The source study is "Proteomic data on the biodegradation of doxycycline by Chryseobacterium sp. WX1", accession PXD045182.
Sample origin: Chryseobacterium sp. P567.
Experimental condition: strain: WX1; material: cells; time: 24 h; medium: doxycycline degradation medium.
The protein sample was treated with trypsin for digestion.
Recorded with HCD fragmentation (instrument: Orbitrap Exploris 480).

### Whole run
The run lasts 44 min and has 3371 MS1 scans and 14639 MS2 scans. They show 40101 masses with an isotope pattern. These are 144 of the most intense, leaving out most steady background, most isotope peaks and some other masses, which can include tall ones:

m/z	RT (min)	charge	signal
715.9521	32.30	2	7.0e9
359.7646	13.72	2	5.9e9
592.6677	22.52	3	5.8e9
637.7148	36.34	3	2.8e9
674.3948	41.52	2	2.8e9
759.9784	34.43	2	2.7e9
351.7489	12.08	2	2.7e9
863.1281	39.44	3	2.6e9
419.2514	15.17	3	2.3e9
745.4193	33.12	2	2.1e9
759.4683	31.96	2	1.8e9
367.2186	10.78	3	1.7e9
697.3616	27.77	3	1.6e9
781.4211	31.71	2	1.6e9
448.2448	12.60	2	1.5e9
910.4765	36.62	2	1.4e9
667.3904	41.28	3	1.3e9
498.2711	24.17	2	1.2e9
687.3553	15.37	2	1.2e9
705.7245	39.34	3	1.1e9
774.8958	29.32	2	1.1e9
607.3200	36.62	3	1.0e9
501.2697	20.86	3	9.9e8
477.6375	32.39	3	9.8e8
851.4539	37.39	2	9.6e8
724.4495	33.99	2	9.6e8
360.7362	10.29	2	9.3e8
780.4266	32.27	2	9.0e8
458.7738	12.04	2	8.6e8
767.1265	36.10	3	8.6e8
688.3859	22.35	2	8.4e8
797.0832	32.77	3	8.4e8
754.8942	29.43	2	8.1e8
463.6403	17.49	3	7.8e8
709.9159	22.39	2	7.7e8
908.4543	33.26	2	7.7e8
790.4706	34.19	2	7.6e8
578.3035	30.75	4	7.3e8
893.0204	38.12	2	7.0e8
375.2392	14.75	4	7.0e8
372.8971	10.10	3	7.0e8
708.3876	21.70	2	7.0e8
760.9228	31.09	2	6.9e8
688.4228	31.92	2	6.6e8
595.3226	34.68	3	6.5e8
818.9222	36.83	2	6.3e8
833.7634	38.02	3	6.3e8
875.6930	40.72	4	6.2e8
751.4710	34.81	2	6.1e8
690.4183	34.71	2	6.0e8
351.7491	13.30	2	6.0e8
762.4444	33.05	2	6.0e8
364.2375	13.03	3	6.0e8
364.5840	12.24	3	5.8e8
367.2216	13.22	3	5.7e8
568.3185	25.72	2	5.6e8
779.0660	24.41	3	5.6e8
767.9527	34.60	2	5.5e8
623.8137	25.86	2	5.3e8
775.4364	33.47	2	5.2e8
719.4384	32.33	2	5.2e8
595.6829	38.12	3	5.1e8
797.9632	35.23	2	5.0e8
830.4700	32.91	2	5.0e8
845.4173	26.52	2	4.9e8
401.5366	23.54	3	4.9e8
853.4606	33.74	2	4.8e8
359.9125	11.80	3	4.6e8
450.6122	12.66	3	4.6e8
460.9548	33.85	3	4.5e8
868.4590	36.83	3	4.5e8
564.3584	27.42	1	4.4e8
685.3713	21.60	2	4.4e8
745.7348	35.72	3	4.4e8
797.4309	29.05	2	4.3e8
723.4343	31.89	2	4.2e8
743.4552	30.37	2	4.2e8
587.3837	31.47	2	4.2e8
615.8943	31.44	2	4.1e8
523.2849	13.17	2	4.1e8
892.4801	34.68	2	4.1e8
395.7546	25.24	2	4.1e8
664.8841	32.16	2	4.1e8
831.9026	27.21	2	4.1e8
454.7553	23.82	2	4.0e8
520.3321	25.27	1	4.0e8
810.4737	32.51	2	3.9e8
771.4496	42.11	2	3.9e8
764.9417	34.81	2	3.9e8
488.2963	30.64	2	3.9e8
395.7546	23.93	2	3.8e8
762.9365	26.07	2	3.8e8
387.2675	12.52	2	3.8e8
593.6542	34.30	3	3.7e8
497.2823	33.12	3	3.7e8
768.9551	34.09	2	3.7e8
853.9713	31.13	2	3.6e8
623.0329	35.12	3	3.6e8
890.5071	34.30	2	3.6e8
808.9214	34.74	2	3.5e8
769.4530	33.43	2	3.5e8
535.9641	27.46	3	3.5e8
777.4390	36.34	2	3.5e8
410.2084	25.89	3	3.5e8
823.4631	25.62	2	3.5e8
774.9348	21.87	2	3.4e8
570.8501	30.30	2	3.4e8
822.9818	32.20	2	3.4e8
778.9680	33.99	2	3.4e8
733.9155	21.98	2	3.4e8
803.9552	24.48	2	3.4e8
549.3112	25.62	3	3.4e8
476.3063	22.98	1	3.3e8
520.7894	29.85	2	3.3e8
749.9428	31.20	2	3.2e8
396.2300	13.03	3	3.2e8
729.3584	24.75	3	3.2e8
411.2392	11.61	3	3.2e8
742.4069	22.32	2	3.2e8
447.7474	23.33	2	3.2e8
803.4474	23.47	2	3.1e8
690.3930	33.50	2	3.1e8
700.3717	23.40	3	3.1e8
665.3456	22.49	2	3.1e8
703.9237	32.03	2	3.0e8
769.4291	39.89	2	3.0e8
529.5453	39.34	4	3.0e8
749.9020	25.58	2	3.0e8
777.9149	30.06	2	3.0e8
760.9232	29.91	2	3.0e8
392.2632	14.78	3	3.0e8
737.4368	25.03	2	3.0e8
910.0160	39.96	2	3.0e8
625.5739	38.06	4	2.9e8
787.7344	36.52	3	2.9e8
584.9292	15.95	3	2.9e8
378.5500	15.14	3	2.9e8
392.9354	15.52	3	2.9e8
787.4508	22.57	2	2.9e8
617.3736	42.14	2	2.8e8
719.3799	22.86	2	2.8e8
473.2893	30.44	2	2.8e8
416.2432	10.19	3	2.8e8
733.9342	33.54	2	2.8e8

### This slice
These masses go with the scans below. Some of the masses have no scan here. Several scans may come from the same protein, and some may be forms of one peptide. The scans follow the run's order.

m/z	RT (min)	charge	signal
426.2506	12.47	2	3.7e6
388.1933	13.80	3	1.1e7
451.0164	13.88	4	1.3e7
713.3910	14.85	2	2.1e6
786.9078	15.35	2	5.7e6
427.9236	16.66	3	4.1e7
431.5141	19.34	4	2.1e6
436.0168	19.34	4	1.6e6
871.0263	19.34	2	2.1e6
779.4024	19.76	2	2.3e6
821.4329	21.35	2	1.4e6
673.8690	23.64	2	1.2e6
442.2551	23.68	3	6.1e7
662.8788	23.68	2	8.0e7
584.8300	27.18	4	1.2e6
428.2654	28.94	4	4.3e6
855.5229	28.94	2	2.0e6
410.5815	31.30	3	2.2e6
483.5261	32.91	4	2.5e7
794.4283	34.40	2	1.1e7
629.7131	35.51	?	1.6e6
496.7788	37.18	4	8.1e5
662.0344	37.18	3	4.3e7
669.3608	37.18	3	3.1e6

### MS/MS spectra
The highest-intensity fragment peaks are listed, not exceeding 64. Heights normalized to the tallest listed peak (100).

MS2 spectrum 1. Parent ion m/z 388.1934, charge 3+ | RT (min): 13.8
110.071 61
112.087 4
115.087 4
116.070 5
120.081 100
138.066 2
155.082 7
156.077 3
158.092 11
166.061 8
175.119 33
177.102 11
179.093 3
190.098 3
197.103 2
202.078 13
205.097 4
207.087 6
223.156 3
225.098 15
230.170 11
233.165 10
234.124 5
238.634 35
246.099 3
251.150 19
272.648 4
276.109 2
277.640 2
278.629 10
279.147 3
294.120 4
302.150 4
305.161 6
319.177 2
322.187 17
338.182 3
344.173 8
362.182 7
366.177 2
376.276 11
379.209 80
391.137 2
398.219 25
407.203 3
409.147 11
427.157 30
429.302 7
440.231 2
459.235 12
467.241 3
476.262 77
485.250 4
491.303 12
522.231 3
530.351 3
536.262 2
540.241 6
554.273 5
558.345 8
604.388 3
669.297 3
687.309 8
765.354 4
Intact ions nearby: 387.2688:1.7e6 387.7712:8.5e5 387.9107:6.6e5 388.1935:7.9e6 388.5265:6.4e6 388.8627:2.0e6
Labelled peaks: y1 175.119, y2 322.187, y3 379.209, y4 476.262, y4²⁺ 238.634, y7 765.354, b3 398.219, b4 485.250, b6 687.309, y1-NH3 158.092, y2-NH3 305.161, y3-NH3 362.182, y4-NH3 459.235, b4-H2O 467.241, b4-H2O²⁺ 234.124, b5-H2O 554.273, b5-H2O²⁺ 277.640, b6-H2O 669.297, a2 233.165, internal PG 155.082, internal GF-CO 177.102, internal HS-CO 197.103, internal GF 205.097, internal HS-H2O 207.087, internal IH-CO 223.156, internal HS 225.098, internal IH 251.150, internal PGF 302.150, internal IHS 338.182, internal HSSD 427.157, Imm-H 110.071, Imm-R-NH3 112.087, Imm-F 120.081
Candidate sequences: {"FIHSSDPGFR": 0.99}

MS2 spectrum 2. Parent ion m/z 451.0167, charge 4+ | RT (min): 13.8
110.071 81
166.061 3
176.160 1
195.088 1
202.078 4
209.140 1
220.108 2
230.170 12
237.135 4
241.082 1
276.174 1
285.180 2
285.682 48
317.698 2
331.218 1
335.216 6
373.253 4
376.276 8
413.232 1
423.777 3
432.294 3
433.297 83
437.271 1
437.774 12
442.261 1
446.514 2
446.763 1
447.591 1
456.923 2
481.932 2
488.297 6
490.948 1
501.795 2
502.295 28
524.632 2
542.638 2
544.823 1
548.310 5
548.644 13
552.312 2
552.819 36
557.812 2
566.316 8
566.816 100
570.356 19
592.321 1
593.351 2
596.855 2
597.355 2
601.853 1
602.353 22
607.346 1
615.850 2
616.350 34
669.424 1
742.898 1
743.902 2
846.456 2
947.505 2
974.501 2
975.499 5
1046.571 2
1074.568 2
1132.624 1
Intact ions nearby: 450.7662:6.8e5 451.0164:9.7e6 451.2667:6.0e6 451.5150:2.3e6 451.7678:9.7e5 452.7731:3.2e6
Labelled peaks: y1 376.276, y2 433.297, y3 570.356, y3²⁺ 285.682, y4 669.424, y4²⁺ 335.216, y9³⁺ 490.948, b1 331.218, b3²⁺ 373.253, b4²⁺ 437.774, b5²⁺ 502.295, b6 1132.624, b6²⁺ 566.816, b7²⁺ 616.350, b8³⁺ 456.923, b6-H2O²⁺ 557.812, b7-H2O²⁺ 607.346, p-H2O⁴⁺ 446.514, p-NH3⁴⁺ 446.763, internal HG 195.088, internal VH-CO 209.140, internal VH 237.135, Imm-H 110.071, whole tag 230.170
Candidate sequences: {"(tmt)-TGK(tmt)EEEVHGK(tmt)": 0.99}

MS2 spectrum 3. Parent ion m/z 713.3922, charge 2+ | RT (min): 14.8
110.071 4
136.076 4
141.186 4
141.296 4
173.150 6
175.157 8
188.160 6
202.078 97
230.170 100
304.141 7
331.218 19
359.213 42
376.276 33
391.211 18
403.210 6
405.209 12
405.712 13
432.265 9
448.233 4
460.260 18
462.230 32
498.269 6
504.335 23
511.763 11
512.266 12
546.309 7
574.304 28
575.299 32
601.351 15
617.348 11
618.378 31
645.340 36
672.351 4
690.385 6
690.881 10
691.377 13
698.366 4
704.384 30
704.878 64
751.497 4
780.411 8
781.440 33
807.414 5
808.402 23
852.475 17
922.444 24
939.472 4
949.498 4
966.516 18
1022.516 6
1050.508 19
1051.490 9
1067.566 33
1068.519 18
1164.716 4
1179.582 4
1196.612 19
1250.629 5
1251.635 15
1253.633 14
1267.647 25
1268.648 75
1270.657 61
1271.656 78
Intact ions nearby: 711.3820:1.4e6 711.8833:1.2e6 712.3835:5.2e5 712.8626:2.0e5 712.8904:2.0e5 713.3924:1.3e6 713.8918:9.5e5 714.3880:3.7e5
Labelled peaks: y1 376.276, y2 504.335, y3 618.378, y4 781.440, y5 852.475, y6 966.516, y7 1067.566, b1 359.213, b2 460.260, b3 574.304, b4 645.340, b5 808.402, b6 922.444, b7 1050.508, y3-NH3 601.351, y6-NH3 949.498, a1 331.218, a2 432.265, a3 546.309, a4 617.348, a5 780.411, a7 1022.516, p-H2O²⁺ 704.384, p-NH3²⁺ 704.878, Imm-Y 136.076, whole tag 230.170
Candidate sequences: {"(tmt)-ETNAYNQK(tmt)": 0.99}

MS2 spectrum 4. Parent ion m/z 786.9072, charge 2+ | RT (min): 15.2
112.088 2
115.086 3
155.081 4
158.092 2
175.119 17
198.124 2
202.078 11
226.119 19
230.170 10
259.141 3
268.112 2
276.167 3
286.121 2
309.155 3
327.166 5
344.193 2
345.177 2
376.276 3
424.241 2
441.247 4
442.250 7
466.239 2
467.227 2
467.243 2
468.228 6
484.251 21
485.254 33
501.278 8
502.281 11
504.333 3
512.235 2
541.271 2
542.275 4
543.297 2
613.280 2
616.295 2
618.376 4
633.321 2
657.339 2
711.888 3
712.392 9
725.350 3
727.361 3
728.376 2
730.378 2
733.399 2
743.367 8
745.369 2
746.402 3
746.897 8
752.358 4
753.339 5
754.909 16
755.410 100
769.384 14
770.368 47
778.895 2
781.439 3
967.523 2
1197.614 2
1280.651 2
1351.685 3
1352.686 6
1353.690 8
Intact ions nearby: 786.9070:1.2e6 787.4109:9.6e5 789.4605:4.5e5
Relative to scan 3, the neutral mass is about 147.03 Da heavier. Shared peaks include that scan's y1, y2, y3 and y4.
Labelled peaks: y1 376.276, y2 504.333, y3 618.376, y4 781.439, b2-CH4SO 442.250, b3-CH4SO 543.297, b4-CH4SO 657.339, b5-CH4SO 728.376, p-CH4SO²⁺ 754.909, whole tag 230.170
Candidate sequences: {"(tmt)-M(ox)ETNAYNQK(tmt)": 0.90}

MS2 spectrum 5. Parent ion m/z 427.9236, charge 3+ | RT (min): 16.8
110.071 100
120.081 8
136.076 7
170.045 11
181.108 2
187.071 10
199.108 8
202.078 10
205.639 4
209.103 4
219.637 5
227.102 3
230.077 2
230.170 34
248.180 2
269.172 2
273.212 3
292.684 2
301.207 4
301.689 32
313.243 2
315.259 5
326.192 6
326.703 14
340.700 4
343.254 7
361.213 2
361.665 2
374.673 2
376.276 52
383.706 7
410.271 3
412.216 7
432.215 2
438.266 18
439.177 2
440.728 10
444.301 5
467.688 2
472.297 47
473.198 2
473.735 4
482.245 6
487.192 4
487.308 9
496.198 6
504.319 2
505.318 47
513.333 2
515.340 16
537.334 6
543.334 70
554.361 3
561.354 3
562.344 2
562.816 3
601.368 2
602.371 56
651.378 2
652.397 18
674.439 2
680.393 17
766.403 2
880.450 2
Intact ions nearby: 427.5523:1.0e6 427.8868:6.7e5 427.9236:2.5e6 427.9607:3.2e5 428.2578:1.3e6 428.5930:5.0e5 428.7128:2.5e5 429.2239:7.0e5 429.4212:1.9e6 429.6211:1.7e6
Labelled peaks: y1 376.276, y2 505.318, y3 602.371, y3²⁺ 301.689, b1 343.254, b2 472.297, b3 543.334, b4 680.393, b4²⁺ 340.700, y2-H2O 487.308, y3-H2O²⁺ 292.684, y4-H2O²⁺ 361.213, a1 315.259, a2 444.301, a3 515.340, a4 652.397, internal AH-CO 181.108, internal PE-CO 199.108, internal AH 209.103, internal PE 227.102, Imm-H 110.071, whole tag 230.170
Candidate sequences: {"(tmt)-LEAHPEK(tmt)": 0.95}

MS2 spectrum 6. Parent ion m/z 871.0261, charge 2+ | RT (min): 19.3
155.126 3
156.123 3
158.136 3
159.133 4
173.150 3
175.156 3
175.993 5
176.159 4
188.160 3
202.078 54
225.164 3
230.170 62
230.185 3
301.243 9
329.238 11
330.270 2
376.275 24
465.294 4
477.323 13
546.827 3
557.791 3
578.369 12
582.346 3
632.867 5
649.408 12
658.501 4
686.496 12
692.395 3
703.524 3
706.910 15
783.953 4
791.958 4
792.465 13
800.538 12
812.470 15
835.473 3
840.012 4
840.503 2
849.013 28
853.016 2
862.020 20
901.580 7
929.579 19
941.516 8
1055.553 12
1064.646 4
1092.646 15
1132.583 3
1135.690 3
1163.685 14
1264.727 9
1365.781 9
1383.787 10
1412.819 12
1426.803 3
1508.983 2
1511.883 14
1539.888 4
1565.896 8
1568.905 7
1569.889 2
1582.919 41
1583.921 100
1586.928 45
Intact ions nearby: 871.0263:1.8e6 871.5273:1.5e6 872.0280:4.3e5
Labelled peaks: y1 376.275, y2 477.323, y3 578.369, y4 649.408, y5 812.470, y6 941.516, y7 1055.553, y8 1412.819, y8²⁺ 706.910, b1 329.238, b2 686.496, b3 800.538, b4 929.579, b4²⁺ 465.294, b5 1092.646, b5²⁺ 546.827, b6 1163.685, b6²⁺ 582.346, b7 1264.727, b7²⁺ 632.867, b8 1365.781, a1 301.243, a2 658.501, a4 901.580, a5 1064.646, a6 1135.690, p-H2O²⁺ 862.020, whole tag 230.170
Candidate sequences: {"(tmt)-VK(tmt)NEYATTK(tmt)": 0.99}

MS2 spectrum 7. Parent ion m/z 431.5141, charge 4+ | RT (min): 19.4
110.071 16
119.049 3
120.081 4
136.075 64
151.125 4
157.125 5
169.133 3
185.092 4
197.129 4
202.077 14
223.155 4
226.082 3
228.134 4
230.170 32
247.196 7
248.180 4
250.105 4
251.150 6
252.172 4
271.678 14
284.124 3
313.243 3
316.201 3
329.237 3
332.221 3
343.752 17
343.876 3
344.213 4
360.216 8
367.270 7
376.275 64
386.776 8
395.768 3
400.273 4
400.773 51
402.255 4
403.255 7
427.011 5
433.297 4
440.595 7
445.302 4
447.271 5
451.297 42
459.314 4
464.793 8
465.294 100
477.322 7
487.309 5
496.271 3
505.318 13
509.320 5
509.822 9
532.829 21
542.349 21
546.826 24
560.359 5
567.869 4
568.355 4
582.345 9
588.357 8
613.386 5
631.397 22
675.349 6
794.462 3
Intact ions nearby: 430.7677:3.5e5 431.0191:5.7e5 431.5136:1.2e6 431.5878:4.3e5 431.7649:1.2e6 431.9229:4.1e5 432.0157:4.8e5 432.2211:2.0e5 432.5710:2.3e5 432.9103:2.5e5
Against scan 6, the neutral mass is about 18.01 Da lighter. The peaks in common include that scan's b1, b4²⁺, b5²⁺, b6²⁺, y1 and y2. Moved by the same mass: scan 6's y3 to 560.359, y4 to 631.397, y5 to 794.462.
Labelled peaks: y1 376.275, y2 477.322, y3 560.359, y4 631.397, y4²⁺ 316.201, y5 794.462, b1 329.237, b2²⁺ 343.752, b3²⁺ 400.773, b4²⁺ 465.294, b5²⁺ 546.826, b6²⁺ 582.345, y2-H2O 459.314, y3-H2O 542.349, y3-H2O²⁺ 271.678, y4-H2O 613.386, p-H2O⁴⁺ 427.011, internal T(-h2o)T 185.092, Imm-Y 136.075, whole tag 230.170
Candidate sequences: {"(tmt)-VK(tmt)NEYAT(-h2o)TK(tmt)": 0.85}

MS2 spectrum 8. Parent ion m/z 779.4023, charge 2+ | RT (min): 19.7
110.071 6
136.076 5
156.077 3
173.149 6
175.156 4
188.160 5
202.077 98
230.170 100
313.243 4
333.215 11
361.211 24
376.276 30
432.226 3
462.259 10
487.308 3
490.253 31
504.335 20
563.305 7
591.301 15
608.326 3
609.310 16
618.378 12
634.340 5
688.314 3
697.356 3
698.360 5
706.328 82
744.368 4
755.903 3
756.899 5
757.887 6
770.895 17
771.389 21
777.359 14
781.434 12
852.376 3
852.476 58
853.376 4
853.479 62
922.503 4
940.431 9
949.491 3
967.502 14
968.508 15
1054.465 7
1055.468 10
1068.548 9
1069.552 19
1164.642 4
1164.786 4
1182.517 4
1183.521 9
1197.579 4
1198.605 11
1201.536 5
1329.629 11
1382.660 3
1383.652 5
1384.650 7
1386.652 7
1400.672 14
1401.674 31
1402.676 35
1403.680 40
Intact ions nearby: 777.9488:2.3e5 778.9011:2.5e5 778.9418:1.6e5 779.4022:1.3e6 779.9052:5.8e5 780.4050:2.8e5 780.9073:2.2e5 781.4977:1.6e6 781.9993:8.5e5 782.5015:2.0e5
Relative to scan 4, this peptide measures about 15.01 Da lighter. Recurring here: scan 4's y1, y2, y3 and y4.
Labelled peaks: y1 376.276, y2 504.335, y3 618.378, y4 781.434, y5 852.476, y6 967.502, y7 1068.548, y8 1197.579, b1 361.211, b2 490.253, b3 591.301, b4 706.328, b5 777.359, b6 940.431, b7 1054.465, b8 1182.517, y2-NH3 487.308, b4-H2O 688.314, a1 333.215, a2 462.259, a3 563.305, p-NH3²⁺ 770.895, Imm-Y 136.076, whole tag 230.170, y5 13C 853.479, y6 13C 968.508
Candidate sequences: {"(tmt)-METN(deam)AYNQK(tmt)": 0.99}

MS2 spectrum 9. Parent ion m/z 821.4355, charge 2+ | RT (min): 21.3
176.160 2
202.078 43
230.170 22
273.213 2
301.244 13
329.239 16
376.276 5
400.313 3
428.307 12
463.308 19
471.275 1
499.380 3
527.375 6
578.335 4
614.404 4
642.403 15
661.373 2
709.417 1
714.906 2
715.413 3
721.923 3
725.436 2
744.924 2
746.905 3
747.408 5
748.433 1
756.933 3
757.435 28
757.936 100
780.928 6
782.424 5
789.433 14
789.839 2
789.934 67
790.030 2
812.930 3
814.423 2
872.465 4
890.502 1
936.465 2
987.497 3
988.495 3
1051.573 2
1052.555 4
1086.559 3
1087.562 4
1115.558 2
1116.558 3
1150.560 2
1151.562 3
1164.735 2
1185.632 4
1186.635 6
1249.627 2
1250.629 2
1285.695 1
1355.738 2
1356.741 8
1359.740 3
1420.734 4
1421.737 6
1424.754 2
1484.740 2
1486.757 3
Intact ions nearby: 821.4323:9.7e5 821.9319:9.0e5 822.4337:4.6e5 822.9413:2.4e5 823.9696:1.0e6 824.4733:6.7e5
Labelled peaks: y1 376.276, y2 463.308, y3 578.335, b1 329.239, b2 428.307, b3 527.375, b4 642.403, b5 789.433, y4-CH4SO 661.373, y6-CH4SO 936.465, y8-CH4SO 1150.560, y9-CH4SO 1249.627, b5-CH4SO 725.436, b8-CH4SO 1115.558, a1 301.244, a2 400.313, a3 499.380, a4 614.404, whole tag 230.170, y9-CH4SO 13C 1250.629
Candidate sequences: {"(tmt)-VVVDM(ox)QM(ox)DSK(tmt)": 0.99}

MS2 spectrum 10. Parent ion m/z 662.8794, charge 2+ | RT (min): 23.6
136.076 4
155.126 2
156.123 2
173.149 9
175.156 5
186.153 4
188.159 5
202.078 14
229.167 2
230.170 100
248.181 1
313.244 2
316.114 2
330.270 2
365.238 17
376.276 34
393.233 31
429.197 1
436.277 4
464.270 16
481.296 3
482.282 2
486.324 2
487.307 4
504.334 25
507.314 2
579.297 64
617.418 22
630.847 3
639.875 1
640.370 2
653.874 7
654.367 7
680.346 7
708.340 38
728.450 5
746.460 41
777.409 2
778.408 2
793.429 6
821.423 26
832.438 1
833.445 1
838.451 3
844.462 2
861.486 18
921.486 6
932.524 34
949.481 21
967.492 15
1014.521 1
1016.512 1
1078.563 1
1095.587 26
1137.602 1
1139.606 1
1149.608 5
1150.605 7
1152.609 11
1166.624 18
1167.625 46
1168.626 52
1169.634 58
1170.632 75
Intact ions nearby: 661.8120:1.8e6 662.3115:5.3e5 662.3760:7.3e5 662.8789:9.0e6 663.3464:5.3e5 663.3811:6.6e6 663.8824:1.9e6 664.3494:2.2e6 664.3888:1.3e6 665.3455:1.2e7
Labelled peaks: y1 376.276, y2 504.334, y3 617.418, y4 746.460, y5 861.486, y6 932.524, b1 393.233, b2 464.270, b3 579.297, b4 708.340, b5 821.423, b6 949.481, y2-H2O 486.324, y2-NH3 487.307, y4-H2O 728.450, y5-NH3 844.462, a1 365.238, a2 436.277, a4 680.346, a5 793.429, a6 921.486, p-H2O²⁺ 653.874, p-NH3²⁺ 654.367, internal ADE 316.114, internal ADEL 429.197, Imm-Y 136.076, whole tag 230.170
Candidate sequences: {"(tmt)-YADELQK(tmt)": 0.99}

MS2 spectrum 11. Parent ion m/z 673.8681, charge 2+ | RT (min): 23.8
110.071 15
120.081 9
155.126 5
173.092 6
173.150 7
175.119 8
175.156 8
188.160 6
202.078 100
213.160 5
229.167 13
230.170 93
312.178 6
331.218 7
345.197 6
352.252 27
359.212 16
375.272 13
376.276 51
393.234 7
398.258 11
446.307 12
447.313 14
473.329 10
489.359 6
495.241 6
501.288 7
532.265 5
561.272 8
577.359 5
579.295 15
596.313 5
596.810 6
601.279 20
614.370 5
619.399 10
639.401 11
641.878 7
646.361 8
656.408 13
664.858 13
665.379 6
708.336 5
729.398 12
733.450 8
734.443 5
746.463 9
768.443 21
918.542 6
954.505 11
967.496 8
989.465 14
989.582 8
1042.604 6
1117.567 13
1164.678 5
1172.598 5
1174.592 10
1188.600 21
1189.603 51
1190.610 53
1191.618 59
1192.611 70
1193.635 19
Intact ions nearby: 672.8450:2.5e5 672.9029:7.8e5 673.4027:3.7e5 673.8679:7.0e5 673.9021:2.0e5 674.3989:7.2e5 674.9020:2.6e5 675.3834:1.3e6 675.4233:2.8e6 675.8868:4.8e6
Labelled peaks: none made
Candidate sequences: no reliable match

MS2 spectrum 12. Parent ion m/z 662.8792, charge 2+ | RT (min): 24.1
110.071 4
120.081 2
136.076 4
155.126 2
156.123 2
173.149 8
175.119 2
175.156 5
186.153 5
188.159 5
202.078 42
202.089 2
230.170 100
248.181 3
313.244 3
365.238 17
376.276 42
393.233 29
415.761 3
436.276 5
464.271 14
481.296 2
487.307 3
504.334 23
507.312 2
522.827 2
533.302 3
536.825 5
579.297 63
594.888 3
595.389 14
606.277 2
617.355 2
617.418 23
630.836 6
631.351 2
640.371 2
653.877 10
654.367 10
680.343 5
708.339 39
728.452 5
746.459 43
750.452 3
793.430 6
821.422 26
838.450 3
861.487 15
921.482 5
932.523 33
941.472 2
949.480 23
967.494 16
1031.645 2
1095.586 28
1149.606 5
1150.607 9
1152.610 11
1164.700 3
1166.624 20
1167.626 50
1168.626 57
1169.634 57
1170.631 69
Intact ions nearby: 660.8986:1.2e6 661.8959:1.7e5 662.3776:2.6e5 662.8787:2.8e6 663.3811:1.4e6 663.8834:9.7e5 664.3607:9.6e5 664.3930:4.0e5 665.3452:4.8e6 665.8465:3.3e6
Same precursor as scan 10. Shared peaks include that scan's b5, b6, y1, y2, y3, y4, y5 and y6.
Labelled peaks: y1 376.276, y2 504.334, y3 617.418, y4 746.459, y5 861.487, y6 932.523, b1 393.233, b2 464.271, b3 579.297, b4 708.339, b5 821.422, b6 949.480, y2-NH3 487.307, y4-H2O 728.452, a1 365.238, a2 436.276, a4 680.343, a5 793.430, a6 921.482, p-H2O²⁺ 653.877, p-NH3²⁺ 654.367, Imm-Y 136.076, whole tag 230.170
Candidate sequences: {"(tmt)-YADELQK(tmt)": 0.99}

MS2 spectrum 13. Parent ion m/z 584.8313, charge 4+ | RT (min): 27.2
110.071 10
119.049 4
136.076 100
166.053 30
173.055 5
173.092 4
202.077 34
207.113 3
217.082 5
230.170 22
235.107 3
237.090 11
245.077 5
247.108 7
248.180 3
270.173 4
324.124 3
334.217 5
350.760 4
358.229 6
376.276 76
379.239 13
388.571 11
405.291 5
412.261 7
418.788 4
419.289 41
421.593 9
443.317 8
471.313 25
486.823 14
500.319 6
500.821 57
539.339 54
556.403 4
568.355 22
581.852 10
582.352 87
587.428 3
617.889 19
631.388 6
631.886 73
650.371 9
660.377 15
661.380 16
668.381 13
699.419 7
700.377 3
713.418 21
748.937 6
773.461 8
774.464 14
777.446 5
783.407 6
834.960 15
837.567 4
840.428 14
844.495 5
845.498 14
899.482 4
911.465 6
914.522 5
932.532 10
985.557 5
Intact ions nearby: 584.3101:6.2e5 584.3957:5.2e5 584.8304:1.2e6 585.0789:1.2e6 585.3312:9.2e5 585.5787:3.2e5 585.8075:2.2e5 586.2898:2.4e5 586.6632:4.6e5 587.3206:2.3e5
Labelled peaks: y1 376.276, y2 539.339, y2²⁺ 270.173, y3 668.381, y4 783.407, y5 840.428, y6 911.465, b1 587.428, b2²⁺ 350.760, b3 837.567, b3²⁺ 419.289, b4²⁺ 500.821, b4³⁺ 334.217, b5²⁺ 582.352, b5³⁺ 388.571, b6²⁺ 631.886, b6³⁺ 421.593, b7²⁺ 713.418, b8²⁺ 748.937, b9²⁺ 777.446, b10²⁺ 834.960, b11²⁺ 899.482, y3-H2O 650.371, internal GD 173.055, internal YA-CO 207.113, internal DE-CO 217.082, internal YA 235.107, internal DE 245.077, Imm-H 110.071, Imm-Y 136.076, whole tag 230.170
Candidate sequences: {"(tmt)-K(tmt)LHYYVYAGDEYK(tmt)": 0.45, "(tmt)-K(tmt)IHYYVYAGDEYK(tmt)": 0.45}
The I/L forms fit the peaks equally well.

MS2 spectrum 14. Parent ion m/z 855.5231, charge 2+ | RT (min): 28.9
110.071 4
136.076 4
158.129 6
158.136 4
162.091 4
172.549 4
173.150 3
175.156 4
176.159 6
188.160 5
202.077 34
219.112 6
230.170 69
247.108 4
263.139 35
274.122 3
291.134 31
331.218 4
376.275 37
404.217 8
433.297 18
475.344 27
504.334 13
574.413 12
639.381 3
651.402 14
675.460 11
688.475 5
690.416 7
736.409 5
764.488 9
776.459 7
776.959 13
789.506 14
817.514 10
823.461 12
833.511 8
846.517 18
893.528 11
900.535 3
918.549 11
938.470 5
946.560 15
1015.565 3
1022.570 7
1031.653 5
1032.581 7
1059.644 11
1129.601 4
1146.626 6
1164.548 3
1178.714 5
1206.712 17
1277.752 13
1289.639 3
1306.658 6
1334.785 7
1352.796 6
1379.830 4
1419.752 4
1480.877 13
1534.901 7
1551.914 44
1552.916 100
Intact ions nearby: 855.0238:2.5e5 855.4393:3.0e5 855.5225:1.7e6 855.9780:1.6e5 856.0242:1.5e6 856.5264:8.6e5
Labelled peaks: y1 376.275, y2 433.297, y3 504.334, y4 651.402, y5 764.488, y6 893.528, y7 1022.570, y8 1379.830, y8²⁺ 690.416, b1 331.218, b2 688.475, b3 817.514, b4 946.560, b5 1059.644, b6 1206.712, b7 1277.752, b7²⁺ 639.381, a5 1031.653, a6 1178.714, p-H2O²⁺ 846.517, whole tag 230.170
Candidate sequences: {"(tmt)-TK(tmt)EELFAGK(tmt)": 0.99}

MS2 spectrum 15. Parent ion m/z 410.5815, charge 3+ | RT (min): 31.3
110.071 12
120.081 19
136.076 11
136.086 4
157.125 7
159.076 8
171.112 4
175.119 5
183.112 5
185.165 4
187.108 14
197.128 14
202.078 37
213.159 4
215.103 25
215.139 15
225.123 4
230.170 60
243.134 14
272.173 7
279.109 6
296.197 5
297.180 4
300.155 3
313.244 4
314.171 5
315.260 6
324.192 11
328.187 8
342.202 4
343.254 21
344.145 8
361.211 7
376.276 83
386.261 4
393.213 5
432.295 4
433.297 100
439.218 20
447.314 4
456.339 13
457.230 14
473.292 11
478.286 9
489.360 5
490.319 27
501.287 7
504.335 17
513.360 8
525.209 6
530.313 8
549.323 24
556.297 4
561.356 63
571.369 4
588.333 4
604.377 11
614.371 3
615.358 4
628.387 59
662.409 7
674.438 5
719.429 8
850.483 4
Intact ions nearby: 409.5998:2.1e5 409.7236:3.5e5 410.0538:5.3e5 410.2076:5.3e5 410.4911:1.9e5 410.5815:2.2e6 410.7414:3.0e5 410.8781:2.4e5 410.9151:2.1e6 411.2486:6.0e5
Labelled peaks: y1 376.276, y2 433.297, y3 504.335, y4 561.356, y5 674.438, b2 243.134, b3 342.202, b4 457.230, b5 556.297, b2-H2O 225.123, b3-H2O 324.192, b4-H2O 439.218, a2 215.139, internal VDV 314.171, internal LVD 328.187, whole tag 230.170
Candidate sequences: {"ELVDVLGAGK(tmt)": 0.99}

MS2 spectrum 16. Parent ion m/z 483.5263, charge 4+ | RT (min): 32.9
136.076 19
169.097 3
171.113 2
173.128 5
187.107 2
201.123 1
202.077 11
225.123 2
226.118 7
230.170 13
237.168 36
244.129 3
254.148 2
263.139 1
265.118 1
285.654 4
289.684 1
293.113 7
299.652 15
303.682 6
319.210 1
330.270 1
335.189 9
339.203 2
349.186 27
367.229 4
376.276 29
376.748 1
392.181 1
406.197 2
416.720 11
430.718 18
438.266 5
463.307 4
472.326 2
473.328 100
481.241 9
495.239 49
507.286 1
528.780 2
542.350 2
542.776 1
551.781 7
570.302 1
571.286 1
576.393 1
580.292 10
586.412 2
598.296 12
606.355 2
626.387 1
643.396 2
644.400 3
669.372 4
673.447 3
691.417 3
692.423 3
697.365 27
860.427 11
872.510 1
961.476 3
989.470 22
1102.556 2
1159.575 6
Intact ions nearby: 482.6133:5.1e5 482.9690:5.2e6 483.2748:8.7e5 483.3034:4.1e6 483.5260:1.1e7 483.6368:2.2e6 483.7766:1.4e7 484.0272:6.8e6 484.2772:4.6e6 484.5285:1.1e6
Labelled peaks: y1 376.276, y2 473.328, y2²⁺ 237.168, y3 586.412, y4 673.447, b1 367.229, b2 438.266, b3 598.296, b3²⁺ 299.652, b4 697.365, b4²⁺ 349.186, b5 860.427, b5²⁺ 430.718, b6 989.470, b6²⁺ 495.239, b7 1102.556, b7²⁺ 551.781, b8 1159.575, b8²⁺ 580.292, b7-H2O²⁺ 542.776, b8-H2O²⁺ 571.286, a3 570.302, a4 669.372, a6 961.476, internal VS-H2O 169.097, internal LG 171.113, internal SL-CO 173.128, internal VS 187.107, internal SL 201.123, internal GVS-H2O 226.118, internal GVS 244.129, internal VY 263.139, internal YE-CO 265.118, internal YE 293.113, internal VYE 392.181, internal YEL 406.197, Imm-Y 136.076, whole tag 230.170
Candidate sequences: {"(tmt)-HAC(cam)VYELGVSLPK(tmt)": 0.99}

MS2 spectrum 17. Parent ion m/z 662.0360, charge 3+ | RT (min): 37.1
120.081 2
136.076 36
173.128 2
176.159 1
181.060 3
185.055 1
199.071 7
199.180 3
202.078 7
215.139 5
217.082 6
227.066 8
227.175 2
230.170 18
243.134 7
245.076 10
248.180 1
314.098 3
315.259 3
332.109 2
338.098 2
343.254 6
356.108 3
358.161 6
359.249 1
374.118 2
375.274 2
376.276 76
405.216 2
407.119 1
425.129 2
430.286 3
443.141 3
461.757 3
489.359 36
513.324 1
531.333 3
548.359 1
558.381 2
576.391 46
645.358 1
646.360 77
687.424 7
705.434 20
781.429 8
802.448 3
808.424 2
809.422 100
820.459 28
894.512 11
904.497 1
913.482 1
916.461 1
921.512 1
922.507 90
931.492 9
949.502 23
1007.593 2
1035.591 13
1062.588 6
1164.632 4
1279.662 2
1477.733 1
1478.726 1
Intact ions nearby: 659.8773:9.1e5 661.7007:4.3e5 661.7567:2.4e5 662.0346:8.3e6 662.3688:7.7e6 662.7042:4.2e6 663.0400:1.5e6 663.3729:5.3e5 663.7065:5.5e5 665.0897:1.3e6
Labelled peaks: y1 376.276, y2 489.359, y3 576.391, y4 705.434, y5 820.459, y6 949.502, y7 1062.588, b1 343.254, b2 430.286, b3 531.333, b4 646.360, b5 809.422, b6 922.507, b7 1035.591, b8 1164.632, b9 1279.662, y1-NH3 359.249, y3-H2O 558.381, y4-H2O 687.424, y5-H2O 802.448, y6-H2O 931.492, b3-H2O 513.324, b6-H2O 904.497, b11-H2O 1477.733, a1 315.259, a5 781.429, a6 894.512, a7 1007.593, internal TD-H2O 199.071, internal LI-CO 199.180, internal IE-CO 215.139, internal TD 217.082, internal ED-H2O 227.066, internal LI 227.175, internal IE 243.134, internal ED 245.076, internal DES-H2O 314.098, internal DES 332.109, internal EDE-H2O 356.108, internal IED 358.161, internal EDE 374.118, Imm-Y 136.076, whole tag 230.170, b11-H2O 13C 1478.726
Candidate sequences: {"(tmt)-ISTDYLIEDESLK(tmt)": 0.99}

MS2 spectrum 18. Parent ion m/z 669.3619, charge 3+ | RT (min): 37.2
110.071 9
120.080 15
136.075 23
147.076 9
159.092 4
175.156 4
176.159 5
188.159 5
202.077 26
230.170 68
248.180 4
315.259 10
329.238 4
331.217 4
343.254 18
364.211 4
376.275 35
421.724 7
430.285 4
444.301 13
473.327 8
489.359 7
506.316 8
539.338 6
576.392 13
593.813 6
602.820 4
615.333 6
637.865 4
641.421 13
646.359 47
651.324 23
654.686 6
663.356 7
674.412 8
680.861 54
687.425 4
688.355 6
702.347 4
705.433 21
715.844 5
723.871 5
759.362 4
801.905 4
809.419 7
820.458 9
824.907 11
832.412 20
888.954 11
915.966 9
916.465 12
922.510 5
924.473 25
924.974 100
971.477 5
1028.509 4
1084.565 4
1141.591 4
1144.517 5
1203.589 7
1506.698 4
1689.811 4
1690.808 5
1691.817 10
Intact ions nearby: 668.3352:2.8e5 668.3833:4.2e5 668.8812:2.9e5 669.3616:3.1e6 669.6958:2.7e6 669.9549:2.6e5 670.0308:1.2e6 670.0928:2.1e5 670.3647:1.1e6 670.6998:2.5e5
Relative to scan 17, the neutral mass is about 21.98 Da heavier. The peaks in common include scan 17's b2, b4, b5, b6, y1, y2, y3 and y4. Shifted by that mass: that scan's y6 to 971.477, y7 to 1084.565.
Labelled peaks: y1 376.275, y2 489.359, y3 576.392, y4 705.433, y5²⁺ 421.724, y6 971.477, y7 1084.565, y9²⁺ 680.861, y12²⁺ 832.412, b1 343.254, b2 430.285, b4 646.359, b5 809.419, b6 922.510, y4-H2O 687.425, a1 315.259, p-H2O³⁺ 663.356, Imm-Y 136.075, whole tag 230.170
Candidate sequences: {"(tmt)-ISTDYLIEDESLK(tmt) with a sodium ion in place of a proton (+21.982 Da); the site is not settled": 0.90}

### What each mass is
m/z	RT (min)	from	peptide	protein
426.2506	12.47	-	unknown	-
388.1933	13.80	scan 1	FIHSSDPGFR	Uncharacterized protein (A0A411DQ12)
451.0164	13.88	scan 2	(tmt)-TGK(tmt)EEEVHGK(tmt)	secD
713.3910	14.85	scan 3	(tmt)-ETNAYNQK(tmt)	Uncharacterized protein (A0A411DQ12)
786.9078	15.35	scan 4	(tmt)-M(ox)ETNAYNQK(tmt)	Uncharacterized protein (A0A411DQ12)
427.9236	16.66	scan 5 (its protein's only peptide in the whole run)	(tmt)-LEAHPEK(tmt)	DUF4256 domain-containing protein (A0A411DU03) (rests on one peptide)
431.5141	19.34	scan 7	(tmt)-VK(tmt)NEYAT(-h2o)TK(tmt)	ung
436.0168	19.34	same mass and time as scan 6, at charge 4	(tmt)-VK(tmt)NEYATTK(tmt)	ung
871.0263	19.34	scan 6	(tmt)-VK(tmt)NEYATTK(tmt)	ung
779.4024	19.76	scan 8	(tmt)-METN(deam)AYNQK(tmt)	Uncharacterized protein (A0A411DQ12)
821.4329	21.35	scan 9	(tmt)-VVVDM(ox)QM(ox)DSK(tmt)	secD
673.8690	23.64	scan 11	unknown	-
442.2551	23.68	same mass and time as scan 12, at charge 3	(tmt)-YADELQK(tmt)	Uncharacterized protein (A0A411DQ12)
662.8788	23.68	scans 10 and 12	(tmt)-YADELQK(tmt)	Uncharacterized protein (A0A411DQ12)
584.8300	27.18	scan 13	(tmt)-K(tmt)LHYYVYAGDEYK(tmt) (I or L uncertain)	Uncharacterized protein (A0A411DQ12)
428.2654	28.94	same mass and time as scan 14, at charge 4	(tmt)-TK(tmt)EELFAGK(tmt)	secD
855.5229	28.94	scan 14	(tmt)-TK(tmt)EELFAGK(tmt)	secD
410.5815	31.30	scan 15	ELVDVLGAGK(tmt)	secD
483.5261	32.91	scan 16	(tmt)-HAC(cam)VYELGVSLPK(tmt)	Uncharacterized protein (A0A411DQ12)
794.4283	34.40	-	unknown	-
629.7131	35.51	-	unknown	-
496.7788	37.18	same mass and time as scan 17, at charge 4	(tmt)-ISTDYLIEDESLK(tmt)	secD
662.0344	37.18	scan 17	(tmt)-ISTDYLIEDESLK(tmt)	secD
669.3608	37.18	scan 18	(tmt)-ISTDYLIEDESLK(tmt) with a sodium ion in place of a proton (+21.982 Da); the site is not settled	secD

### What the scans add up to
- Scans 1, 3, 4, 8, 10, 12, 13 and 16: 6 peptides of Uncharacterized protein (EU348_14895, A0A411DQ12, Chryseobacterium indologenes). These scans cover residues 1-9, 65-87, 89-95 and 144-156 of its 157 residues.
- Scans 2, 9, 14, 15, 17 and 18: 5 peptides of Multifunctional fusion protein (secD, A0A411DM27, Chryseobacterium indologenes). These scans cover residues 366-375, 428-437, 536-544, 720-732 and 949-958 of its 969 residues.